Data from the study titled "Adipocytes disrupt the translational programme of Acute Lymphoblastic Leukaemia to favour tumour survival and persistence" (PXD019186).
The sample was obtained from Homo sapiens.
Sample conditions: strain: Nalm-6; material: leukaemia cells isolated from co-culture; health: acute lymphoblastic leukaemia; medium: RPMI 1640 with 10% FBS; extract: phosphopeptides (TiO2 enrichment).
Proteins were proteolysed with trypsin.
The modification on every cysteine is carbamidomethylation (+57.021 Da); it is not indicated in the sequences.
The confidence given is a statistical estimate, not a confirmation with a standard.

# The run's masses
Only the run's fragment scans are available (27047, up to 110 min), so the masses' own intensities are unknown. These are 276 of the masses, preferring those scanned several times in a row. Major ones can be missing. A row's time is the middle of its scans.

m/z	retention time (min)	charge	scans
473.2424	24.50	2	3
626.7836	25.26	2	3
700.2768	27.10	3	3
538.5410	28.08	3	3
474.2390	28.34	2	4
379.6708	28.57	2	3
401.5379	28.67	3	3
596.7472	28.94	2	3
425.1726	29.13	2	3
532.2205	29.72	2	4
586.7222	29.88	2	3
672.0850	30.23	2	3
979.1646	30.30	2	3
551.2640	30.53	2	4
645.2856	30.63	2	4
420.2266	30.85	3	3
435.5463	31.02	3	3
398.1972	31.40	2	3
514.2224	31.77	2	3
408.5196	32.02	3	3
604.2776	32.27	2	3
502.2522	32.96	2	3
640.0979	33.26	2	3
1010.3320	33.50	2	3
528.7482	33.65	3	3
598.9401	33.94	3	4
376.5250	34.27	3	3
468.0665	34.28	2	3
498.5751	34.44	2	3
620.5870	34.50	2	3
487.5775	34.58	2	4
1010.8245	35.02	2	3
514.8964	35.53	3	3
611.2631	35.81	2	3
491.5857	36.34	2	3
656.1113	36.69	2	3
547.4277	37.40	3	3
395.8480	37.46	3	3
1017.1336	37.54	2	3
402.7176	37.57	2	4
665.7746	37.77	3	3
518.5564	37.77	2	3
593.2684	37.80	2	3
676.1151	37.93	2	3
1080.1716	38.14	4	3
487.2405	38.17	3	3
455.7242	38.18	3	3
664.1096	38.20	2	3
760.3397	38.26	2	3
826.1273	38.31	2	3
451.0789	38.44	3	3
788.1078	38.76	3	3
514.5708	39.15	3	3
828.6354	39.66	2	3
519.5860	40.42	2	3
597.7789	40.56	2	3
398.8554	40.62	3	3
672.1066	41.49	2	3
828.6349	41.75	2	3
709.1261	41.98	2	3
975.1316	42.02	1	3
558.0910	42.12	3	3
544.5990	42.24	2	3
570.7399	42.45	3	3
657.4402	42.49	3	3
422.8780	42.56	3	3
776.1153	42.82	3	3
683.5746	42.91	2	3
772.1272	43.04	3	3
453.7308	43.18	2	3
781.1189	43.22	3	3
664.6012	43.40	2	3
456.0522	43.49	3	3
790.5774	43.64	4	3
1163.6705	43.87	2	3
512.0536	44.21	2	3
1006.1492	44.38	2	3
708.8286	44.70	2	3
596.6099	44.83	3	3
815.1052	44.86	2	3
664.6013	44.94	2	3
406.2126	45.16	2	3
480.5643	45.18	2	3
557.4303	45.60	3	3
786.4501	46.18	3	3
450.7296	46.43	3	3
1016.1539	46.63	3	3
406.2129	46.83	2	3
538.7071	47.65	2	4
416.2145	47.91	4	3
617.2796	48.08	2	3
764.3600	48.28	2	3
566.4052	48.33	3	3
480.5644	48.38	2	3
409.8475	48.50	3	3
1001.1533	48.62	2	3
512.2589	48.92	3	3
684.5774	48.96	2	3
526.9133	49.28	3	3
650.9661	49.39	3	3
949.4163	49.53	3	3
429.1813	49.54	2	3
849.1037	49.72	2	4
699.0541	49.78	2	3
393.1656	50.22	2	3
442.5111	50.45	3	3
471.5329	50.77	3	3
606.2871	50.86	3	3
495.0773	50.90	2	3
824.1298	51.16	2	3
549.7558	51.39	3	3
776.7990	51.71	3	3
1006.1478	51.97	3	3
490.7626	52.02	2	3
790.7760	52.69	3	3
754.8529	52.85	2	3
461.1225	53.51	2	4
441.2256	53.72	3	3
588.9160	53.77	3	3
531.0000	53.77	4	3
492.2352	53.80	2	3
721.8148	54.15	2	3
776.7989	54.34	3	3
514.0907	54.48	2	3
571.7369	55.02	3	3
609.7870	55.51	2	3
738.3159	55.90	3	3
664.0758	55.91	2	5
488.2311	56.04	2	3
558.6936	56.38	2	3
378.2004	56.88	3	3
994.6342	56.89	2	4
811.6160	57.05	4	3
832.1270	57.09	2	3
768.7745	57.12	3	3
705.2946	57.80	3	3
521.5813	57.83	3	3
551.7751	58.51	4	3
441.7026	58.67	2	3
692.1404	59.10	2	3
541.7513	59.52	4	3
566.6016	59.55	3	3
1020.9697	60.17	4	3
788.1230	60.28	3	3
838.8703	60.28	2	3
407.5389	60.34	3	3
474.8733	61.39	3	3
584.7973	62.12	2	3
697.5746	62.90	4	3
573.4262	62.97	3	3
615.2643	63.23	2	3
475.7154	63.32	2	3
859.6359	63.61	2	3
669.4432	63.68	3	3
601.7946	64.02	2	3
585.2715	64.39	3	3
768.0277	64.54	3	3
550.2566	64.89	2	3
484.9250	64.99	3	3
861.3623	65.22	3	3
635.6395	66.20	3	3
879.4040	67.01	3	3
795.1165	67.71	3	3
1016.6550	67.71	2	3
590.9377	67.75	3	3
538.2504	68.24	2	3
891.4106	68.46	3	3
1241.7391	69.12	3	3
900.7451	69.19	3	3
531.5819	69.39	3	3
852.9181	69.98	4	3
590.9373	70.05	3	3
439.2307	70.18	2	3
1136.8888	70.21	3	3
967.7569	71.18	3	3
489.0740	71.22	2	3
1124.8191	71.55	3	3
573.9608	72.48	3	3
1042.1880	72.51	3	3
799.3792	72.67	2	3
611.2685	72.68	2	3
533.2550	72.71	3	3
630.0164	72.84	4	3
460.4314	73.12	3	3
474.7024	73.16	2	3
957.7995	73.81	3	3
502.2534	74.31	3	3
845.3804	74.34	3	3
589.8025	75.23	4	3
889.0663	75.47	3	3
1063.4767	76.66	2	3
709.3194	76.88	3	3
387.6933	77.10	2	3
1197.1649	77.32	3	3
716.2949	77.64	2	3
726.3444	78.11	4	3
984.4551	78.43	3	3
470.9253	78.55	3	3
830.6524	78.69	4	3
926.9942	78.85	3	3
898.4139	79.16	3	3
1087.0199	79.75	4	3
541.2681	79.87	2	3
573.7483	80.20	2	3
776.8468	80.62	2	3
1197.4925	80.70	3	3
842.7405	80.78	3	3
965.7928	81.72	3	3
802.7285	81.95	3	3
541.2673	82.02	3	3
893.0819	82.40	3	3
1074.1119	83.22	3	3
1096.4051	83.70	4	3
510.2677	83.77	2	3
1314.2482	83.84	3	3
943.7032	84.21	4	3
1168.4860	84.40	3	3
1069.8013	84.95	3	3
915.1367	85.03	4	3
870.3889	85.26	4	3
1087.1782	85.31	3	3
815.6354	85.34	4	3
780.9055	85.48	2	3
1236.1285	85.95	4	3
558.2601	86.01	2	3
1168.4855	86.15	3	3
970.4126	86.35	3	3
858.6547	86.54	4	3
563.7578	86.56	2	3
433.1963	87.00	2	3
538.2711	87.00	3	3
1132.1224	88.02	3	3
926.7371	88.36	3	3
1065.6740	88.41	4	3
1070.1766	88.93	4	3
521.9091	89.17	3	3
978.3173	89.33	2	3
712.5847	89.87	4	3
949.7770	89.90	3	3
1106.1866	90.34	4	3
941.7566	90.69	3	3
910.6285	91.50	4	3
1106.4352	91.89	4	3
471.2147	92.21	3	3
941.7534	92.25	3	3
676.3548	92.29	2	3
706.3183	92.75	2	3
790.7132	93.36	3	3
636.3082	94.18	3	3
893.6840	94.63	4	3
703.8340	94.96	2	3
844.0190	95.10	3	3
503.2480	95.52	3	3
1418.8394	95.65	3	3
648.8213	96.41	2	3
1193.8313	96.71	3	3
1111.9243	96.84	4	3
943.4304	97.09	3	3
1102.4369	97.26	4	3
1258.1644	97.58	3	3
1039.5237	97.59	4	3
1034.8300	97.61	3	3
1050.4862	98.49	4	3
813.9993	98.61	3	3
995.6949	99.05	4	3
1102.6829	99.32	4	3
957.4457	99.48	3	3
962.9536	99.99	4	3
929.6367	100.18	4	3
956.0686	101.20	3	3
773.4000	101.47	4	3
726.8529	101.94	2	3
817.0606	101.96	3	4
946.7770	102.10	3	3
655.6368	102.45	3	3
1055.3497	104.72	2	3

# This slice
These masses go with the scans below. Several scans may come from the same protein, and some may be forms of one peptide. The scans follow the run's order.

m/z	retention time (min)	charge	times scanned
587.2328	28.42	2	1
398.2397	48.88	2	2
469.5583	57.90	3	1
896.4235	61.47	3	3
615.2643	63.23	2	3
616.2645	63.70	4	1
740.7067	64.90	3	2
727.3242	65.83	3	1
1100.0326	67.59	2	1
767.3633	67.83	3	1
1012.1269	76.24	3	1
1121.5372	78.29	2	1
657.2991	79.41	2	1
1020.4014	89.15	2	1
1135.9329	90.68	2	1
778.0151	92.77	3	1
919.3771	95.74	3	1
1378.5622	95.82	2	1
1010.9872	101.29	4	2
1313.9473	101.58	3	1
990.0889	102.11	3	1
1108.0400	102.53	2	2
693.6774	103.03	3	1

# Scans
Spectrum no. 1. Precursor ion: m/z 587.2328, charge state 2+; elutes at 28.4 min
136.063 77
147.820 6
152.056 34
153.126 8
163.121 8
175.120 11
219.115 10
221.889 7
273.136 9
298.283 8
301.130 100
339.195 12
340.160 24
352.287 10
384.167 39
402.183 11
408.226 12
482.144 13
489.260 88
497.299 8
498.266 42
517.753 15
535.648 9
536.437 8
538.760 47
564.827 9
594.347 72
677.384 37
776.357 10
Best hit: YHT(ph)PPRS(ph)R (very strong, 99%)
Protein: NK-tumor recognition protein (NKTR, P30414)
Fragment matches:
136.063 77 unassigned
147.820 6 unassigned
152.056 34 unassigned
153.126 8 unassigned
163.121 8 unassigned
175.120 11 y1
219.115 10 unassigned
221.889 7 unassigned
273.136 9 a2
298.283 8 unassigned
301.130 100 b2
339.195 12 unassigned
340.160 24 unassigned
352.287 10 unassigned
384.167 39 b3-H3PO4
402.183 11 unassigned
408.226 12 unassigned
482.144 13 b3
489.260 88 unassigned
497.299 8 y4-H3PO4
498.266 42 unassigned
517.753 15 unassigned
535.648 9 unassigned
536.437 8 unassigned
538.760 47 unassigned
564.827 9 unassigned
594.347 72 y5-H3PO4
677.384 37 unassigned
776.357 10 unassigned

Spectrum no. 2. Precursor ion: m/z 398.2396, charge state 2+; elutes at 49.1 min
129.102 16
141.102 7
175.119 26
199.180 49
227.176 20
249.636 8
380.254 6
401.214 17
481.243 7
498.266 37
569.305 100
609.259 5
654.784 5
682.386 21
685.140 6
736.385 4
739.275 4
Best hit: IIAPPER (strong, 90%)
Protein: Actin, cytoplasmic 1 (ACTB, P60709) (or a close relative)
Fragment matches:
129.102 16 unassigned
141.102 7 unassigned
175.119 26 y1
199.180 49 a2
227.176 20 b2
249.636 8 y4 2+
380.254 6 unassigned
401.214 17 y3
481.243 7 y4-NH3
498.266 37 y4
569.305 100 y5
609.259 5 unassigned
654.784 5 unassigned
682.386 21 y6
685.140 6 unassigned
736.385 4 unassigned
739.275 4 unassigned

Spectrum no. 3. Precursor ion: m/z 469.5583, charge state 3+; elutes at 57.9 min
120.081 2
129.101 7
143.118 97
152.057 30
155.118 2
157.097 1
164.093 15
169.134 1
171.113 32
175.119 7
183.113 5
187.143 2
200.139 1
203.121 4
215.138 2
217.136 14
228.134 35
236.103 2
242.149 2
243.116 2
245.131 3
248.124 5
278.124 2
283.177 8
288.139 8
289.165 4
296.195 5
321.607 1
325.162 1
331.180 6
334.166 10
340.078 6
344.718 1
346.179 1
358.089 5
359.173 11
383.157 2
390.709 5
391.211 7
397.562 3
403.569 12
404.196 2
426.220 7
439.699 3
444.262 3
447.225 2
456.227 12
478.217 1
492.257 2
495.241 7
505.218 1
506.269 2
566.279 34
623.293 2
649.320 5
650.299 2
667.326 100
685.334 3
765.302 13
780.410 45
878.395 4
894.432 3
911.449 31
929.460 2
Best hit: AVAGVMITAS(ph)HNR (very strong, 99%)
Protein: Glucose 1,6-bisphosphate synthase (PGM2L1, Q6PCE3)
Fragment matches:
120.081 2 unassigned
129.101 7 internal-GV-CO
143.118 97 a2
152.057 30 unassigned
155.118 2 unassigned
157.097 1 internal-GV
164.093 15 unassigned
169.134 1 unassigned
171.113 32 b2
175.119 7 y1
183.113 5 unassigned
187.143 2 internal-IT-CO
200.139 1 unassigned
203.121 4 unassigned
215.138 2 internal-IT
217.136 14 internal-MI-CO
228.134 35 internal-VAG
236.103 2 unassigned
242.149 2 b3
243.116 2 unassigned
245.131 3 internal-MI
248.124 5 y4-H3PO4 2+
278.124 2 unassigned
283.177 8 unassigned
288.139 8 internal-GVM
289.165 4 y2
296.195 5 unassigned
321.607 1 unassigned
325.162 1 unassigned
331.180 6 unassigned
334.166 10 y6-H3PO4 2+
340.078 6 unassigned
344.718 1 unassigned
346.179 1 internal-MIT
358.089 5 unassigned
359.173 11 internal-AGVM
383.157 2 y6 2+
390.709 5 y7-H3PO4 2+
391.211 7 unassigned
397.562 3 unassigned
403.569 12 unassigned
404.196 2 unassigned
426.220 7 y3
439.699 3 y7 2+
444.262 3 unassigned
447.225 2 unassigned
456.227 12 y8-H3PO4 2+
478.217 1 unassigned
492.257 2 unassigned
495.241 7 y4-H3PO4
505.218 1 y8 2+
506.269 2 unassigned
566.279 34 y5-H3PO4
623.293 2 unassigned
649.320 5 unassigned
650.299 2 unassigned
667.326 100 y6-H3PO4
685.334 3 unassigned
765.302 13 y6
780.410 45 y7-H3PO4
878.395 4 y7
894.432 3 unassigned
911.449 31 y8-H3PO4
929.460 2 unassigned

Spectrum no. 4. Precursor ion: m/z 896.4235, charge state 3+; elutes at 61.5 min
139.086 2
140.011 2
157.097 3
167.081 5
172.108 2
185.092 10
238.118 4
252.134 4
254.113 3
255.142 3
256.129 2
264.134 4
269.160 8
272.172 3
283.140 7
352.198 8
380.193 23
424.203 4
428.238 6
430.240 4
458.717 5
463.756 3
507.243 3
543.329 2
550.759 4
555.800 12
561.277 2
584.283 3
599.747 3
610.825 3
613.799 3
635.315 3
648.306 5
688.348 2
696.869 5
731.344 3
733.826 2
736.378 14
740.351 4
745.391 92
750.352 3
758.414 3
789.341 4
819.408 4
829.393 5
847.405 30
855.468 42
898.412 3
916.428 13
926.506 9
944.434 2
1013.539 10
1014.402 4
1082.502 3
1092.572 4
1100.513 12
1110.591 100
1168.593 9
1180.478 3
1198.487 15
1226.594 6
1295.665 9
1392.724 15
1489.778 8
Best hit: SPS(ph)PPTQHTGQPPGQPSAPSQLSAPR (moderate, 65%) / S(ph)PSPPTQHTGQPPGQPSAPSQLSAPR (very weak, 30%)
The doubt is over which residue is modified.
Protein: Rho GTPase-activating protein 17 (ARHGAP17, Q68EM7)
Fragment matches under the best match:
139.086 2 unassigned
140.011 2 unassigned
157.097 3 a2
167.081 5 b2-H2O
172.108 2 y3 2+
185.092 10 b2
238.118 4 internal-PSA-H2O
252.134 4 internal-PPG
254.113 3 b3-H3PO4
255.142 3 y2-NH3
256.129 2 internal-PSA
264.134 4 unassigned
269.160 8 unassigned
272.172 3 y2
283.140 7 internal-GQP
352.198 8 unassigned
380.193 23 internal-GQPP
424.203 4 unassigned
428.238 6 y8 2+
430.240 4 y4
458.717 5 unassigned
463.756 3 y9 2+
507.243 3 unassigned
543.329 2 y5
550.759 4 b11-H3PO4 2+
555.800 12 y11 2+
561.277 2 internal-PPTQH
584.283 3 unassigned
599.747 3 b11 2+
610.825 3 y12-H2O 2+
613.799 3 unassigned
635.315 3 unassigned
648.306 5 unassigned
688.348 2 y14-NH3 2+
696.869 5 y14 2+
731.344 3 unassigned
733.826 2 unassigned
736.378 14 unassigned
740.351 4 b15-H3PO4 2+
745.391 92 y15 2+
750.352 3 unassigned
758.414 3 y7
789.341 4 b15 2+
819.408 4 unassigned
829.393 5 unassigned
847.405 30 unassigned
855.468 42 y8
898.412 3 unassigned
916.428 13 unassigned
926.506 9 y9
944.434 2 unassigned
1013.539 10 y10
1014.402 4 unassigned
1082.502 3 unassigned
1092.572 4 y11-H2O
1100.513 12 b11-H3PO4
1110.591 100 y11
1168.593 9 y23 2+
1180.478 3 b11-H2O
1198.487 15 b11
1226.594 6 unassigned
1295.665 9 y13
1392.724 15 y14
1489.778 8 y15

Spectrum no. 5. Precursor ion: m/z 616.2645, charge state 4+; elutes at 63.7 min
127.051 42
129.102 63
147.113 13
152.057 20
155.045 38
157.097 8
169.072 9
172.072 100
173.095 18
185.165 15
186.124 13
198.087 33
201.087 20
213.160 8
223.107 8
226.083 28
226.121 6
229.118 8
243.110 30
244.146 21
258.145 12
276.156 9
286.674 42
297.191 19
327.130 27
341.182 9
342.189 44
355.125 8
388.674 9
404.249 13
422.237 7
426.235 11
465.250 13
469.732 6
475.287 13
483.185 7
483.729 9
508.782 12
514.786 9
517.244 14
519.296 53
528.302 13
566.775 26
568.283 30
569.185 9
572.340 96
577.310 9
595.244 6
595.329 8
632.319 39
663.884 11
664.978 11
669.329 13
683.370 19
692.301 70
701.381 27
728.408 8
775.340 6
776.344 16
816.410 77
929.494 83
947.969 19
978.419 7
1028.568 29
Best hit: GNAEGS(ph)S(ph)DEEGKLVIDEPAKEK (very strong, 99%)
Protein: Hepatoma-derived growth factor (HDGF, P51858)
Fragment matches:
127.051 42 unassigned
129.102 63 y1-H2O
147.113 13 y1
152.057 20 unassigned
155.045 38 b2-NH3
157.097 8 unassigned
169.072 9 unassigned
172.072 100 b2
173.095 18 unassigned
185.165 15 internal-LV-CO
186.124 13 internal-GK
198.087 33 unassigned
201.087 20 internal-AE
213.160 8 internal-LV
223.107 8 unassigned
226.083 28 b3-NH3
226.121 6 unassigned
229.118 8 internal-ID
243.110 30 b3
244.146 21 unassigned
258.145 12 y2-H2O
276.156 9 y2
286.674 42 y5 2+
297.191 19 internal-PAK
327.130 27 unassigned
341.182 9 unassigned
342.189 44 y6-H2O 2+
355.125 8 b4-NH3
388.674 9 unassigned
404.249 13 y3
422.237 7 unassigned
426.235 11 internal-EPAK
465.250 13 y8 2+
469.732 6 unassigned
475.287 13 y4
483.185 7 unassigned
483.729 9 unassigned
508.782 12 unassigned
514.786 9 y9 2+
517.244 14 unassigned
519.296 53 unassigned
528.302 13 unassigned
566.775 26 unassigned
568.283 30 unassigned
569.185 9 unassigned
572.340 96 y5
577.310 9 unassigned
595.244 6 unassigned
595.329 8 unassigned
632.319 39 unassigned
663.884 11 y12 2+
664.978 11 unassigned
669.329 13 unassigned
683.370 19 y6-H2O
692.301 70 unassigned
701.381 27 y6
728.408 8 y13 2+
775.340 6 unassigned
776.344 16 unassigned
816.410 77 y7
929.494 83 y8
947.969 19 unassigned
978.419 7 unassigned
1028.568 29 y9

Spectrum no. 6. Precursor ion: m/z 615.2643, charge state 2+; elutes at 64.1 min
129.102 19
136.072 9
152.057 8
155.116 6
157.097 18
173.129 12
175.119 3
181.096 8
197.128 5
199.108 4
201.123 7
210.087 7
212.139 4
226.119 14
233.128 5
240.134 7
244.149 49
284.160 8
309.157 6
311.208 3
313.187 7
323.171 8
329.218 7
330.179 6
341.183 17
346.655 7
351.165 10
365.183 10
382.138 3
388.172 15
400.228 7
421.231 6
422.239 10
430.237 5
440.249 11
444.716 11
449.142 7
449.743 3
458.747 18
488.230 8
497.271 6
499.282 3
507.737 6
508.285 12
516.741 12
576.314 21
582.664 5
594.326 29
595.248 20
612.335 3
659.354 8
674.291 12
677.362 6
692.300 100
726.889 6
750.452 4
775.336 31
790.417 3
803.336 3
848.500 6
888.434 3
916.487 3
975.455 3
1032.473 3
Best hit: VGSLT(ph)PPSS(ph)PK (strong, 95%) / VGSLT(ph)PPS(ph)SPK (very weak, 5%)
The doubt is over which residue is modified.
Protein: AP2-associated protein kinase 1 (AAK1, Q2M2I8)
Fragment matches under the best match:
129.102 19 a2
136.072 9 unassigned
152.057 8 unassigned
155.116 6 unassigned
157.097 18 b2
173.129 12 internal-SL-CO
175.119 3 unassigned
181.096 8 unassigned
197.128 5 unassigned
199.108 4 unassigned
201.123 7 internal-SL
210.087 7 unassigned
212.139 4 unassigned
226.119 14 b3-H2O
233.128 5 unassigned
240.134 7 unassigned
244.149 49 unassigned
284.160 8 unassigned
309.157 6 unassigned
311.208 3 unassigned
313.187 7 y3-H3PO4
323.171 8 unassigned
329.218 7 unassigned
330.179 6 unassigned
341.183 17 unassigned
346.655 7 y6 2+
351.165 10 unassigned
365.183 10 unassigned
382.138 3 internal-SLT(ph)
388.172 15 y7-H3PO4 2+
400.228 7 unassigned
421.231 6 unassigned
422.239 10 unassigned
430.237 5 unassigned
440.249 11 b5-H3PO4
444.716 11 y8-H3PO4 2+
449.142 7 internal-PPSS(ph)
449.743 3 unassigned
458.747 18 unassigned
488.230 8 y9-H3PO4 2+
497.271 6 y5-H3PO4
499.282 3 unassigned
507.737 6 unassigned
508.285 12 unassigned
516.741 12 y10-H3PO4 2+
576.314 21 unassigned
582.664 5 unassigned
594.326 29 y6-H3PO4
595.248 20 y5
612.335 3 unassigned
659.354 8 unassigned
674.291 12 y6-H2O
677.362 6 unassigned
692.300 100 y6
726.889 6 unassigned
750.452 4 unassigned
775.336 31 y7-H3PO4
790.417 3 unassigned
803.336 3 unassigned
848.500 6 unassigned
888.434 3 y8-H3PO4
916.487 3 unassigned
975.455 3 y9-H3PO4
1032.473 3 y10-H3PO4

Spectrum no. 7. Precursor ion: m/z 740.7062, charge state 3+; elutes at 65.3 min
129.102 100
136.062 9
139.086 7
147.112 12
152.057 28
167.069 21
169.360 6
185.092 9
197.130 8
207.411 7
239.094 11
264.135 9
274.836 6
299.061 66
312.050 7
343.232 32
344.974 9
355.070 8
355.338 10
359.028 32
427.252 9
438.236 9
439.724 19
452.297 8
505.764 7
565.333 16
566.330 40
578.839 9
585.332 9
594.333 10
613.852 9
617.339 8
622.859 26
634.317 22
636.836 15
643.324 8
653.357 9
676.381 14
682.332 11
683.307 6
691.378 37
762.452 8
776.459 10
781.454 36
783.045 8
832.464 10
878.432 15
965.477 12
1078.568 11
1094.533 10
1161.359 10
Best hit: KSPSGPVKS(ph)PPLSPVGTT(ph)PVK (weak, 55%) / KSPSGPVKS(ph)PPLSPVGT(ph)TPVK (very weak, 25%)
The doubt is over which residue is modified.
Protein: Ashwin (C2orf49, Q9BVC5)
Fragment matches under the best match:
129.102 100 y1-H2O
136.062 9 unassigned
139.086 7 unassigned
147.112 12 y1
152.057 28 unassigned
167.069 21 unassigned
169.360 6 unassigned
185.092 9 unassigned
197.130 8 unassigned
207.411 7 unassigned
239.094 11 unassigned
264.135 9 unassigned
274.836 6 unassigned
299.061 66 unassigned
312.050 7 unassigned
343.232 32 y3
344.974 9 unassigned
355.070 8 unassigned
355.338 10 unassigned
359.028 32 unassigned
427.252 9 unassigned
438.236 9 internal-PSGPV
439.724 19 y8 2+
452.297 8 unassigned
505.764 7 unassigned
565.333 16 unassigned
566.330 40 internal-PSGPVK
578.839 9 unassigned
585.332 9 unassigned
594.333 10 unassigned
613.852 9 unassigned
617.339 8 unassigned
622.859 26 b13-H3PO4 2+
634.317 22 unassigned
636.836 15 y12 2+
643.324 8 unassigned
653.357 9 b7
676.381 14 unassigned
682.332 11 unassigned
683.307 6 unassigned
691.378 37 unassigned
762.452 8 unassigned
776.459 10 unassigned
781.454 36 b8
783.045 8 unassigned
832.464 10 unassigned
878.432 15 y8
965.477 12 y9
1078.568 11 y10
1094.533 10 unassigned
1161.359 10 unassigned

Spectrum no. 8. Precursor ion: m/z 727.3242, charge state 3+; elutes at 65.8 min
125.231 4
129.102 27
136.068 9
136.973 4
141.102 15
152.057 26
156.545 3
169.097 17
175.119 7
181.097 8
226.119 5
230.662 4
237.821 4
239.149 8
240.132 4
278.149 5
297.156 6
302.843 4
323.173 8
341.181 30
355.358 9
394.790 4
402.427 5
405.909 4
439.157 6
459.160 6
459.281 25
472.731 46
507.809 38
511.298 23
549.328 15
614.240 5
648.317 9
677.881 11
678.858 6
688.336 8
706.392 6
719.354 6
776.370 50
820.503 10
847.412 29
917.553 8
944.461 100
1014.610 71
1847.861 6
Best hit: KQPSPAPT(ph)PT(ph)APAGAACLER (moderate, 65%) / KQPS(ph)PAPT(ph)PTAPAGAACLER (very weak, 20%)
The doubt is over which residue is modified.
Protein: Transcription regulator protein BACH2 (BACH2, Q9BYV9)
Fragment matches under the best match:
125.231 4 unassigned
129.102 27 unassigned
136.068 9 unassigned
136.973 4 unassigned
141.102 15 unassigned
152.057 26 unassigned
156.545 3 unassigned
169.097 17 b3-NH3 2+
175.119 7 y1
181.097 8 unassigned
226.119 5 internal-QP
230.662 4 unassigned
237.821 4 unassigned
239.149 8 b2-H2O
240.132 4 b2-NH3
278.149 5 unassigned
297.156 6 internal-APAG
302.843 4 unassigned
323.173 8 unassigned
341.181 30 unassigned
355.358 9 unassigned
394.790 4 unassigned
402.427 5 unassigned
405.909 4 unassigned
439.157 6 unassigned
459.160 6 unassigned
459.281 25 unassigned
472.731 46 y9 2+
507.809 38 unassigned
511.298 23 unassigned
549.328 15 unassigned
614.240 5 unassigned
648.317 9 y5
677.881 11 unassigned
678.858 6 unassigned
688.336 8 unassigned
706.392 6 b7
719.354 6 y6
776.370 50 y7
820.503 10 unassigned
847.412 29 y8
917.553 8 unassigned
944.461 100 y9
1014.610 71 unassigned
1847.861 6 unassigned

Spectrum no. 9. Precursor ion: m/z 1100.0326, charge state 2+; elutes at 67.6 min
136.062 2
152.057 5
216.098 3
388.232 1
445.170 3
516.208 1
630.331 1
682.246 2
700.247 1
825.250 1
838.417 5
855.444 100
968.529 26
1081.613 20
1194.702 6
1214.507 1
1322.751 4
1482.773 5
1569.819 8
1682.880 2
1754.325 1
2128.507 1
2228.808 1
Best hit: NTNDANSCQIIIPQNQVNR (very strong, 99%)
Protein: Rab GDP dissociation inhibitor beta (GDI2, P50395) (or a close relative)
Fragment matches:
136.062 2 unassigned
152.057 5 unassigned
216.098 3 b2
388.232 1 y3
445.170 3 b4
516.208 1 b5
630.331 1 y5
682.246 2 unassigned
700.247 1 b7-NH3
825.250 1 unassigned
838.417 5 y7-NH3
855.444 100 y7
968.529 26 y8
1081.613 20 y9
1194.702 6 y10
1214.507 1 b11-NH3
1322.751 4 y11
1482.773 5 y12
1569.819 8 y13
1682.880 2 unassigned
1754.325 1 unassigned
2128.507 1 unassigned
2228.808 1 unassigned

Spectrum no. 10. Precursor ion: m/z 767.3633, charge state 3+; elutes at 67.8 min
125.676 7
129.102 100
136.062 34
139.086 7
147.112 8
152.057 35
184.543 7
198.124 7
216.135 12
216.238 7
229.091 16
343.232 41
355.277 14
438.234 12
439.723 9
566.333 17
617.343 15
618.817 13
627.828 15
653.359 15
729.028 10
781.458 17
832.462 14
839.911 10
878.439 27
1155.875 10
Best hit: KSPSGPVKS(ph)PPLS(ph)PVGTT(ph)PVK (moderate, 70%) / KSPSGPVKS(ph)PPLS(ph)PVGT(ph)TPVK (very weak, 20%)
The doubt is over which residue is modified.
Protein: Ashwin (C2orf49, Q9BVC5)
Fragment matches under the best match:
125.676 7 unassigned
129.102 100 y1-H2O
136.062 34 unassigned
139.086 7 unassigned
147.112 8 y1
152.057 35 unassigned
184.543 7 unassigned
198.124 7 b2-H2O
216.135 12 b2
216.238 7 unassigned
229.091 16 unassigned
343.232 41 y3
355.277 14 unassigned
438.234 12 internal-PSGPV
439.723 9 y8 2+
566.333 17 internal-PSGPVK
617.343 15 unassigned
618.817 13 unassigned
627.828 15 y12-H3PO4 2+
653.359 15 b7
729.028 10 unassigned
781.458 17 b8
832.462 14 unassigned
839.911 10 unassigned
878.439 27 y8
1155.875 10 unassigned

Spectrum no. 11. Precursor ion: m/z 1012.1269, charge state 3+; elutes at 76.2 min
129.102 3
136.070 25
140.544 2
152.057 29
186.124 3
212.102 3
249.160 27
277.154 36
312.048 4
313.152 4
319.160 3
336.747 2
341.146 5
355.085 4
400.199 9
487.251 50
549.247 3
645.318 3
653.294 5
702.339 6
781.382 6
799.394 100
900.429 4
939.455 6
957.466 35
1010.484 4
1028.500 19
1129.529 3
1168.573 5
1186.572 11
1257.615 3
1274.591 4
Best hit: IYISNTFS(ph)PSKAEGDSAGTAGTPGGTPAGDK (weak, 55%) / IYISNTFSPS(ph)KAEGDSAGTAGTPGGTPAGDK (very weak, 10%) / IYIS(ph)NTFSPSKAEGDSAGTAGTPGGTPAGDK (very weak, 10%) / IYISNTFSPSKAEGDS(ph)AGTAGTPGGTPAGDK (very weak, 10%)
The doubt is over which residue is modified.
Protein: SWI/SNF-related matrix-associated actin-dependent regulator of chromatin subfamily D member 2 (SMARCD2, Q92925)
Fragment matches under the best match:
129.102 3 y1-H2O
136.070 25 unassigned
140.544 2 unassigned
152.057 29 unassigned
186.124 3 unassigned
212.102 3 internal-PGG
249.160 27 a2
277.154 36 b2
312.048 4 unassigned
313.152 4 internal-GTPG
319.160 3 y3
336.747 2 unassigned
341.146 5 internal-PAGD
355.085 4 unassigned
400.199 9 y9 2+
487.251 50 y5
549.247 3 unassigned
645.318 3 y7
653.294 5 unassigned
702.339 6 y8
781.382 6 y9-H2O
799.394 100 y9
900.429 4 y10
939.455 6 y11-H2O
957.466 35 y11
1010.484 4 y12-H2O
1028.500 19 y12
1129.529 3 y13
1168.573 5 y14-H2O
1186.572 11 y14
1257.615 3 y15
1274.591 4 unassigned

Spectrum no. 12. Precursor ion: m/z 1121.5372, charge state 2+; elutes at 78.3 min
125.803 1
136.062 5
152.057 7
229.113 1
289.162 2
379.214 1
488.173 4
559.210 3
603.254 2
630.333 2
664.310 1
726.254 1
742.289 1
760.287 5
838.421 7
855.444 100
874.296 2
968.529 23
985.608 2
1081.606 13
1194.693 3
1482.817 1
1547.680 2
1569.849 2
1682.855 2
Against scan 9, the neutral mass is about 43.01 Da heavier. Recurring here: that scan's y5, y7, y8, y9 and y10. Moved by the same mass: that scan's b4 to 488.17, b5 to 559.21.
Best hit: (carb)-NTNDANSCQIIIPQNQVNR (strong, 85%)
Protein: Rab GDP dissociation inhibitor beta (GDI2, P50395) (or a close relative)
Fragment matches:
125.803 1 unassigned
136.062 5 unassigned
152.057 7 unassigned
229.113 1 unassigned
289.162 2 y2
379.214 1 unassigned
488.173 4 b4
559.210 3 b5
603.254 2 unassigned
630.333 2 y5
664.310 1 unassigned
726.254 1 unassigned
742.289 1 unassigned
760.287 5 b7
838.421 7 y7-NH3
855.444 100 y7
874.296 2 unassigned
968.529 23 y8
985.608 2 unassigned
1081.606 13 y9
1194.693 3 y10
1482.817 1 unassigned
1547.680 2 unassigned
1569.849 2 unassigned
1682.855 2 unassigned

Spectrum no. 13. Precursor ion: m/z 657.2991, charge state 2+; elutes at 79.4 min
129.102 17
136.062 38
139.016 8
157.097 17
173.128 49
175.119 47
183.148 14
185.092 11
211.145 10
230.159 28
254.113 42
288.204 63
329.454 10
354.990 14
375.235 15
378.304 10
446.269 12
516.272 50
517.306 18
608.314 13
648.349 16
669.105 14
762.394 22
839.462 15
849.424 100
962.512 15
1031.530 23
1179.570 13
Best hit: SPS(ph)ISNMAALSR (very strong, 98%)
Protein: Anaphase-promoting complex subunit 1 (ANAPC1, Q9H1A4)
Fragment matches:
129.102 17 unassigned
136.062 38 unassigned
139.016 8 unassigned
157.097 17 a2
173.128 49 unassigned
175.119 47 y1
183.148 14 unassigned
185.092 11 b2
211.145 10 unassigned
230.159 28 unassigned
254.113 42 b3-H3PO4
288.204 63 unassigned
329.454 10 unassigned
354.990 14 unassigned
375.235 15 y3
378.304 10 unassigned
446.269 12 y4
516.272 50 y10-H3PO4 2+
517.306 18 y5
608.314 13 prec-H3PO4 2+
648.349 16 y6
669.105 14 unassigned
762.394 22 y7
839.462 15 unassigned
849.424 100 y8
962.512 15 y9
1031.530 23 y10-H3PO4
1179.570 13 unassigned

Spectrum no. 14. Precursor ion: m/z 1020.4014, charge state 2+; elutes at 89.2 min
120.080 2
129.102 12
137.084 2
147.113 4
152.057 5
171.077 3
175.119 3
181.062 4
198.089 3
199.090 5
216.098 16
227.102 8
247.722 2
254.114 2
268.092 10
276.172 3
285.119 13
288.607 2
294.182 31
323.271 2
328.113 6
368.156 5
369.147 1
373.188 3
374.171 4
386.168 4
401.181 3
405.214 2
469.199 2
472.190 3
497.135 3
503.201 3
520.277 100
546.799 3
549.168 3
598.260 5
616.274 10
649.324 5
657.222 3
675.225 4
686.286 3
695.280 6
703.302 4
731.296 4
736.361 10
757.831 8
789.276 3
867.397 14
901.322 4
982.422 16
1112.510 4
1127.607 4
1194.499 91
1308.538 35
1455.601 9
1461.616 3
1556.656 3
Best hit: SQS(ph)TTFNPDDMSEPEFK (strong, 90%) / SQST(ph)TFNPDDMSEPEFK (very weak, 10%)
The doubt is over which residue is modified.
Protein: Liprin-beta-1 (PPFIBP1, Q86W92)
Fragment matches under the best match:
120.080 2 imm. F
129.102 12 y1-H2O
137.084 2 unassigned
147.113 4 y1
152.057 5 unassigned
171.077 3 unassigned
175.119 3 unassigned
181.062 4 unassigned
198.089 3 b2-H2O
199.090 5 unassigned
216.098 16 b2
227.102 8 internal-EP
247.722 2 unassigned
254.114 2 unassigned
268.092 10 unassigned
276.172 3 y2-H2O
285.119 13 b3-H3PO4
288.607 2 unassigned
294.182 31 y2
323.271 2 unassigned
328.113 6 internal-PDD
368.156 5 unassigned
369.147 1 unassigned
373.188 3 unassigned
374.171 4 internal-PEF
386.168 4 b4-H3PO4
401.181 3 unassigned
405.214 2 y3-H2O
469.199 2 unassigned
472.190 3 unassigned
497.135 3 unassigned
503.201 3 unassigned
520.277 100 y4
546.799 3 unassigned
549.168 3 unassigned
598.260 5 unassigned
616.274 10 unassigned
649.324 5 y5
657.222 3 unassigned
675.225 4 unassigned
686.286 3 unassigned
695.280 6 unassigned
703.302 4 unassigned
731.296 4 unassigned
736.361 10 y6
757.831 8 unassigned
789.276 3 unassigned
867.397 14 y7
901.322 4 unassigned
982.422 16 y8
1112.510 4 unassigned
1127.607 4 unassigned
1194.499 91 y10
1308.538 35 y11
1455.601 9 y12
1461.616 3 unassigned
1556.656 3 y13

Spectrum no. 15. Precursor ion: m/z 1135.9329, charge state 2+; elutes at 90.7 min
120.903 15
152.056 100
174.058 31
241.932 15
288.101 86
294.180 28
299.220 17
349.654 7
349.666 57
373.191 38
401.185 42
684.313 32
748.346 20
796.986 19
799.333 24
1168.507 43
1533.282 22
Best hit: (ac)-MNISGSSCGS(ph)PNSADTSSDFK (weak, 55%) / (ac)-MNISGSS(ph)CGSPNSADTSSDFK (very weak, 15%) / (ac)-MNISGS(ph)SCGSPNSADTSSDFK (very weak, 10%) / (ac)-MNIS(ph)GSSCGSPNSADTSSDFK (very weak, 5%)
The doubt is over which residue is modified.
Protein: DNA endonuclease RBBP8 (RBBP8, Q99708)
Fragment matches under the best match:
120.903 15 unassigned
152.056 100 unassigned
174.058 31 b1
241.932 15 unassigned
288.101 86 b2
294.180 28 y2
299.220 17 unassigned
349.654 7 unassigned
349.666 57 unassigned
373.191 38 a3
401.185 42 b3
684.313 32 y6
748.346 20 unassigned
796.986 19 unassigned
799.333 24 y7
1168.507 43 y11
1533.282 22 unassigned

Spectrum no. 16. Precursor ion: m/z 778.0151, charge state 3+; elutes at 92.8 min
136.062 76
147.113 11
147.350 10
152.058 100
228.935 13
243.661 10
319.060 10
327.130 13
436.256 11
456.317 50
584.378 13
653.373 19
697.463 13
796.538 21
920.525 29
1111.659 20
Best hit: S(ph)TSSAMS(ph)GSHQDLSVIQPIVK (very weak, 10%) / STS(ph)SAMS(ph)GSHQDLSVIQPIVK (very weak, 5%) / S(ph)TSSAMSGS(ph)HQDLSVIQPIVK (very weak, 5%) / STSS(ph)AMS(ph)GSHQDLSVIQPIVK (very weak, 5%)
The doubt is over which residue is modified.
Protein: Rab-3A-interacting protein (RAB3IP, Q96QF0), if the peptide is right
Fragment matches under the best match:
136.062 76 unassigned
147.113 11 y1
147.350 10 unassigned
152.058 100 unassigned
228.935 13 unassigned
243.661 10 unassigned
319.060 10 unassigned
327.130 13 unassigned
436.256 11 unassigned
456.317 50 y4
584.378 13 y5
653.373 19 unassigned
697.463 13 y6
796.538 21 y7
920.525 29 unassigned
1111.659 20 y10

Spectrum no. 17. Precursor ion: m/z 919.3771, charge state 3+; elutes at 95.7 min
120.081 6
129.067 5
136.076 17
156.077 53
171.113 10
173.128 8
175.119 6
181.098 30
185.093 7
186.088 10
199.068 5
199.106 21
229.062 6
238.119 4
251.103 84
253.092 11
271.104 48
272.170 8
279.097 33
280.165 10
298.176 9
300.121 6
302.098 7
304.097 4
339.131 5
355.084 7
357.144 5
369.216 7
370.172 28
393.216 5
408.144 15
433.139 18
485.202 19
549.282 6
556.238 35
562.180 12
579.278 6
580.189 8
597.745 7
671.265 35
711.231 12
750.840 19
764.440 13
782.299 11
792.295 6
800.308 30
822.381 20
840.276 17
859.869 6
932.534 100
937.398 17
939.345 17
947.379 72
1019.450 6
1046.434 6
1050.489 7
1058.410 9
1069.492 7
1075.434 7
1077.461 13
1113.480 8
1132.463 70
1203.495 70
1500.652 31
Best hit: DYEDGMEVDTTPTVAGQFEDADVDH (very strong, 99%)
Protein: Methylosome subunit pICln (CLNS1A, P54105)
Fragment matches:
120.081 6 imm. F
129.067 5 internal-AG
136.076 17 imm. Y
156.077 53 y1
171.113 10 internal-VA
173.128 8 unassigned
175.119 6 unassigned
181.098 30 unassigned
185.093 7 unassigned
186.088 10 internal-GQ
199.068 5 unassigned
199.106 21 unassigned
229.062 6 unassigned
238.119 4 unassigned
251.103 84 a2
253.092 11 y2-H2O
271.104 48 y2
272.170 8 unassigned
279.097 33 b2
280.165 10 internal-PTV-H2O
298.176 9 internal-PTV
300.121 6 unassigned
302.098 7 internal-EDG
304.097 4 internal-DGM
339.131 5 unassigned
355.084 7 unassigned
357.144 5 unassigned
369.216 7 internal-PTVA
370.172 28 y3
393.216 5 unassigned
408.144 15 b3
433.139 18 internal-EDGM
485.202 19 y4
549.282 6 unassigned
556.238 35 y5
562.180 12 b5-H2O
579.278 6 unassigned
580.189 8 b5
597.745 7 unassigned
671.265 35 y6
711.231 12 b6
750.840 19 y14 2+
764.440 13 unassigned
782.299 11 y7-H2O
792.295 6 unassigned
800.308 30 y7
822.381 20 unassigned
840.276 17 b7
859.869 6 unassigned
932.534 100 unassigned
937.398 17 unassigned
939.345 17 b8
947.379 72 y8
1019.450 6 unassigned
1046.434 6 unassigned
1050.489 7 unassigned
1058.410 9 y9-NH3
1069.492 7 unassigned
1075.434 7 y9
1077.461 13 unassigned
1113.480 8 unassigned
1132.463 70 y10
1203.495 70 y11
1500.652 31 y14

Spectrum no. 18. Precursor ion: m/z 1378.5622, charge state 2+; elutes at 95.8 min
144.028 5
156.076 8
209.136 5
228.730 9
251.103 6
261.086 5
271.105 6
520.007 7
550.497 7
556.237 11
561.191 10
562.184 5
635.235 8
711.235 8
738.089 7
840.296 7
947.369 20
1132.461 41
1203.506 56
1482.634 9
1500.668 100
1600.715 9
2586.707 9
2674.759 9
The same neutral mass as scan 17, in a different charge state and at about the same time. The peaks in common include scan 17's b6, y1, y2, y5, y8, y10, y11 and y14.
Best hit: DYEDGMEVDTTPTVAGQFEDADVDH (strong, 90%)
Protein: Methylosome subunit pICln (CLNS1A, P54105)
Fragment matches:
144.028 5 unassigned
156.076 8 y1
209.136 5 unassigned
228.730 9 unassigned
251.103 6 a2
261.086 5 b2-H2O
271.105 6 y2
520.007 7 unassigned
550.497 7 unassigned
556.237 11 y5
561.191 10 unassigned
562.184 5 b5-H2O
635.235 8 unassigned
711.235 8 b6
738.089 7 unassigned
840.296 7 unassigned
947.369 20 y8
1132.461 41 y10
1203.506 56 y11
1482.634 9 y14-H2O
1500.668 100 y14
1600.715 9 unassigned
2586.707 9 unassigned
2674.759 9 unassigned

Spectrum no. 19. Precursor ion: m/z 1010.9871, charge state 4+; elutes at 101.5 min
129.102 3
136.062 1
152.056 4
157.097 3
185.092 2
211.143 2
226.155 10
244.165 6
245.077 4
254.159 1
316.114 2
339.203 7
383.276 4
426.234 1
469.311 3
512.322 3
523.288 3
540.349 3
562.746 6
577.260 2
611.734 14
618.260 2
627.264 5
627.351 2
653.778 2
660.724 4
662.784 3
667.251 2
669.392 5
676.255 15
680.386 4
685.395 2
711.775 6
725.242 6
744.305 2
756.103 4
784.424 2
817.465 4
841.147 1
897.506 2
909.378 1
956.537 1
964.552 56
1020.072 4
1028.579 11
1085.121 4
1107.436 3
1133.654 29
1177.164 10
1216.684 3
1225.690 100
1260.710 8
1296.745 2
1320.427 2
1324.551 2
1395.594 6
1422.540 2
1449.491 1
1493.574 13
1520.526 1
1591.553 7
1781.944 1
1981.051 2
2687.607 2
Best hit: RLLEDS(ph)DS(ph)EDEAAPSPLQPALRPNPTAILDEAPKPK (very strong, 99%)
Protein: Splicing factor YJU2 (YJU2, Q9BW85)
Fragment matches:
129.102 3 y1-H2O
136.062 1 unassigned
152.056 4 unassigned
157.097 3 internal-PS-CO
185.092 2 internal-PS
211.143 2 internal-PL
226.155 10 y2-H2O
244.165 6 y2
245.077 4 internal-ED
254.159 1 internal-RP
316.114 2 internal-DEA
339.203 7 internal-PLQ
383.276 4 b3
426.234 1 internal-SPLQ
469.311 3 y4
512.322 3 b4
523.288 3 internal-PSPLQ
540.349 3 y5
562.746 6 unassigned
577.260 2 unassigned
611.734 14 b10-H3PO4 2+
618.260 2 unassigned
627.264 5 unassigned
627.351 2 b5
653.778 2 unassigned
660.724 4 b10 2+
662.784 3 unassigned
667.251 2 unassigned
669.392 5 y6
676.255 15 b11-H3PO4 2+
680.386 4 unassigned
685.395 2 unassigned
711.775 6 b12-H3PO4 2+
725.242 6 b11 2+
744.305 2 unassigned
756.103 4 y21 3+
784.424 2 y7
817.465 4 y23 3+
841.147 1 y24 3+
897.506 2 y8
909.378 1 b7
956.537 1 unassigned
964.552 56 y18 2+
1020.072 4 y19-NH3 2+
1028.579 11 y19 2+
1085.121 4 y20 2+
1107.436 3 b9-H3PO4
1133.654 29 y21 2+
1177.164 10 y22 2+
1216.684 3 y23-H2O 2+
1225.690 100 y23 2+
1260.710 8 unassigned
1296.745 2 y25 2+
1320.427 2 b10
1324.551 2 unassigned
1395.594 6 unassigned
1422.540 2 b12-H3PO4
1449.491 1 b11
1493.574 13 b13-H3PO4
1520.526 1 b12
1591.553 7 b13
1781.944 1 unassigned
1981.051 2 unassigned
2687.607 2 unassigned

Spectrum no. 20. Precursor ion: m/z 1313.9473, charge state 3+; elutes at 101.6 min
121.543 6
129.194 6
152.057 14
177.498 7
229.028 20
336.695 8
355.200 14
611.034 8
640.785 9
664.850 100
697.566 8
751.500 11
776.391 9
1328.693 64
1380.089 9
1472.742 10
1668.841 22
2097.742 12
Best hit: ALASIYS(ph)PDHTNNSFSSNPSTPVGSPPSLSAGTAVWSR (very weak, 25%) / ALASIYSPDHTNNSFSSNPST(ph)PVGSPPSLSAGTAVWSR (very weak, 5%) / ALASIYSPDHTNNSFSS(ph)NPSTPVGSPPSLSAGTAVWSR (very weak, 5%) / ALAS(ph)IYSPDHTNNSFSSNPSTPVGSPPSLSAGTAVWSR (very weak, 5%)
The doubt is over which residue is modified.
Protein: Transcription factor 4 (TCF4, P15884), if the peptide is right
Fragment matches under the best match:
121.543 6 unassigned
129.194 6 unassigned
152.057 14 unassigned
177.498 7 unassigned
229.028 20 unassigned
336.695 8 unassigned
355.200 14 unassigned
611.034 8 unassigned
640.785 9 unassigned
664.850 100 y13 2+
697.566 8 unassigned
751.500 11 unassigned
776.391 9 y7
1328.693 64 y13
1380.089 9 unassigned
1472.742 10 y15
1668.841 22 y17
2097.742 12 unassigned

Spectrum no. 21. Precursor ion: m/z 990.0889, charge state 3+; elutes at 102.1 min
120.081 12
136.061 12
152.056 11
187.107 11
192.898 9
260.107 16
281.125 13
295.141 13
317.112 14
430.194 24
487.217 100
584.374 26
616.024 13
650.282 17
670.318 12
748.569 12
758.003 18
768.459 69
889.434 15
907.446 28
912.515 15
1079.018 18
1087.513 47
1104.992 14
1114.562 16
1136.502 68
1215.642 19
Best hit: MQNNSS(ph)PSIS(ph)PNTSFTSDGSPSPLGGIK as its M+1 isotope (very weak, 20%) / MQNNSSPS(ph)IS(ph)PNTSFTSDGSPSPLGGIK as its M+1 isotope (very weak, 5%) / MQNNS(ph)SPSIS(ph)PNTSFTSDGSPSPLGGIK as its M+1 isotope (very weak, 5%)
The doubt is over which residue is modified.
Protein: 5'-3' exoribonuclease 2 (XRN2, Q9H0D6), if the peptide is right
Fragment matches under the best match:
120.081 12 imm. F
136.061 12 unassigned
152.056 11 unassigned
187.107 11 unassigned
192.898 9 unassigned
260.107 16 b2
281.125 13 unassigned
295.141 13 unassigned
317.112 14 unassigned
430.194 24 unassigned
487.217 100 unassigned
584.374 26 y6
616.024 13 unassigned
650.282 17 unassigned
670.318 12 unassigned
748.569 12 unassigned
758.003 18 unassigned
768.459 69 y8
889.434 15 unassigned
907.446 28 unassigned
912.515 15 y10
1079.018 18 unassigned
1087.513 47 unassigned
1104.992 14 y22-NH3 2+
1114.562 16 y12
1136.502 68 unassigned
1215.642 19 y13

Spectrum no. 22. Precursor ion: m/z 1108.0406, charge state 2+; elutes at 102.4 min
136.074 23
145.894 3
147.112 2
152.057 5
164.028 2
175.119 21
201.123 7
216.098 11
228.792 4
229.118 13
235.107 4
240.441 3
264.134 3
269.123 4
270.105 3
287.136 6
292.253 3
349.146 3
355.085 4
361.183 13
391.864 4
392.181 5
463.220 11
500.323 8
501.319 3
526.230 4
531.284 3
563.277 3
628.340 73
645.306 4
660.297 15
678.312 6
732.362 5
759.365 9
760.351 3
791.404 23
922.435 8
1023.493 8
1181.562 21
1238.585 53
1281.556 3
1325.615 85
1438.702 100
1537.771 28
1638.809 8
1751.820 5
Best hit: DLYANTVLSGGTTMYPGIADR (very strong, 99%)
Protein: Actin, cytoplasmic 1 (ACTB, P60709) (or a close relative)
Fragment matches:
136.074 23 imm. Y
145.894 3 unassigned
147.112 2 unassigned
152.057 5 unassigned
164.028 2 unassigned
175.119 21 y1
201.123 7 a2
216.098 11 internal-NT
228.792 4 unassigned
229.118 13 b2
235.107 4 internal-YA
240.441 3 unassigned
264.134 3 unassigned
269.123 4 internal-ANT-H2O
270.105 3 unassigned
287.136 6 internal-ANT
292.253 3 unassigned
349.146 3 unassigned
355.085 4 unassigned
361.183 13 y3
391.864 4 unassigned
392.181 5 b3
463.220 11 b4
500.323 8 unassigned
501.319 3 unassigned
526.230 4 unassigned
531.284 3 y5
563.277 3 unassigned
628.340 73 y6
645.306 4 unassigned
660.297 15 b6-H2O
678.312 6 b6
732.362 5 unassigned
759.365 9 b7-H2O
760.351 3 b7-NH3
791.404 23 y7
922.435 8 y8
1023.493 8 y9
1181.562 21 y11
1238.585 53 y12
1281.556 3 unassigned
1325.615 85 y13
1438.702 100 y14
1537.771 28 y15
1638.809 8 y16
1751.820 5 unassigned

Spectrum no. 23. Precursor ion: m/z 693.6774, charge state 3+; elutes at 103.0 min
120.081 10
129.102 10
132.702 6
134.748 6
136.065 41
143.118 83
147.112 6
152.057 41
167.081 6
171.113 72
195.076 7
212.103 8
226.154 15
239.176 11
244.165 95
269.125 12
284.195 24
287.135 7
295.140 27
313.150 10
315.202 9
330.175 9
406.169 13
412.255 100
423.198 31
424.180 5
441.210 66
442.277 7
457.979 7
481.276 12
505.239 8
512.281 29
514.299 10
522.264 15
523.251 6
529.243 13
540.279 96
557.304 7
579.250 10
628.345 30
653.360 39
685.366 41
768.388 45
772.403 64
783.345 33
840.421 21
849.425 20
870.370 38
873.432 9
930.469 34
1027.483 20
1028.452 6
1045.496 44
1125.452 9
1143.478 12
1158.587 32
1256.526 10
Best hit: GLLPGGTQVLDGTSGFS(ph)PAPK (very strong, 99%)
Protein: Cyclin-L2 (CCNL2, Q96S94)
Fragment matches:
120.081 10 imm. F
129.102 10 y1-H2O
132.702 6 unassigned
134.748 6 unassigned
136.065 41 unassigned
143.118 83 a2
147.112 6 y1
152.057 41 unassigned
167.081 6 unassigned
171.113 72 b2
195.076 7 unassigned
212.103 8 internal-PGG
226.154 15 y2-H2O
239.176 11 unassigned
244.165 95 y2
269.125 12 internal-GTQ-H2O
284.195 24 b3
287.135 7 internal-GTQ
295.140 27 unassigned
313.150 10 internal-PGGT
315.202 9 y3
330.175 9 unassigned
406.169 13 unassigned
412.255 100 y4
423.198 31 unassigned
424.180 5 unassigned
441.210 66 internal-PGGTQ
442.277 7 unassigned
457.979 7 unassigned
481.276 12 y5-H3PO4
505.239 8 unassigned
512.281 29 unassigned
514.299 10 unassigned
522.264 15 unassigned
523.251 6 y11-H3PO4 2+
529.243 13 unassigned
540.279 96 internal-PGGTQV
557.304 7 unassigned
579.250 10 y5
628.345 30 y6-H3PO4
653.360 39 unassigned
685.366 41 y7-H3PO4
768.388 45 unassigned
772.403 64 y8-H3PO4
783.345 33 y7
840.421 21 unassigned
849.425 20 y18-H3PO4 2+
870.370 38 y8
873.432 9 y9-H3PO4
930.469 34 y10-H3PO4
1027.483 20 unassigned
1028.452 6 y10
1045.496 44 y11-H3PO4
1125.452 9 y11-H2O
1143.478 12 y11
1158.587 32 y12-H3PO4
1256.526 10 unassigned

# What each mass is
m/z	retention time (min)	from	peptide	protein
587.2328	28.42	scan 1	YHT(ph)PPRS(ph)R	NKTR
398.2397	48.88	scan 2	IIAPPER	ACTB (or a close relative)
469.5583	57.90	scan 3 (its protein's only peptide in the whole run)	AVAGVMITAS(ph)HNR	PGM2L1 (rests on one peptide)
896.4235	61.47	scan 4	SPS(ph)PPTQHTGQPPGQPSAPSQLSAPR (site uncertain)	ARHGAP17
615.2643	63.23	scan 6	VGSLT(ph)PPSS(ph)PK (site uncertain)	AAK1
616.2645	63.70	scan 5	GNAEGS(ph)S(ph)DEEGKLVIDEPAKEK	HDGF
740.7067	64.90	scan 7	KSPSGPVKS(ph)PPLSPVGTT(ph)PVK (site uncertain)	C2orf49
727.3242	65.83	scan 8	KQPSPAPT(ph)PT(ph)APAGAACLER (site uncertain)	BACH2
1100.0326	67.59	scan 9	NTNDANSCQIIIPQNQVNR	GDI2 (or a close relative)
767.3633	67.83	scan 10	KSPSGPVKS(ph)PPLS(ph)PVGTT(ph)PVK (site uncertain)	C2orf49
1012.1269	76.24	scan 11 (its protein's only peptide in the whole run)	IYISNTFS(ph)PSKAEGDSAGTAGTPGGTPAGDK (site uncertain)	SMARCD2 (rests on one peptide)
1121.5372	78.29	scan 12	(carb)-NTNDANSCQIIIPQNQVNR	GDI2 (or a close relative)
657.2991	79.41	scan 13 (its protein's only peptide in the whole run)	SPS(ph)ISNMAALSR	ANAPC1 (rests on one peptide)
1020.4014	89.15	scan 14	SQS(ph)TTFNPDDMSEPEFK (site uncertain)	PPFIBP1
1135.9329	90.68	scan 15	(ac)-MNISGSSCGS(ph)PNSADTSSDFK (site uncertain)	RBBP8
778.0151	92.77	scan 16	S(ph)TSSAMS(ph)GSHQDLSVIQPIVK (only a guess)	RAB3IP, if the peptide is right
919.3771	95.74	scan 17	DYEDGMEVDTTPTVAGQFEDADVDH	CLNS1A
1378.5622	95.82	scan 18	DYEDGMEVDTTPTVAGQFEDADVDH	CLNS1A
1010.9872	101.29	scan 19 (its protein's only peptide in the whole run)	RLLEDS(ph)DS(ph)EDEAAPSPLQPALRPNPTAILDEAPKPK	YJU2 (rests on one peptide)
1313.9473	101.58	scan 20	ALASIYS(ph)PDHTNNSFSSNPSTPVGSPPSLSAGTAVWSR (only a guess)	TCF4, if the peptide is right
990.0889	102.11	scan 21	MQNNSS(ph)PSIS(ph)PNTSFTSDGSPSPLGGIK as its M+1 isotope (only a guess)	XRN2, if the peptide is right
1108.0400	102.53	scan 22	DLYANTVLSGGTTMYPGIADR	ACTB (or a close relative)
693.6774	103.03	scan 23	GLLPGGTQVLDGTSGFS(ph)PAPK	CCNL2

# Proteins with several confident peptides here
- Scans 2 and 22: 2 peptides of Actin, cytoplasmic 1 (ACTB, P60709). These scans cover residues 292-312 and 329-335 of its 375 residues. Each could also come from a close relative.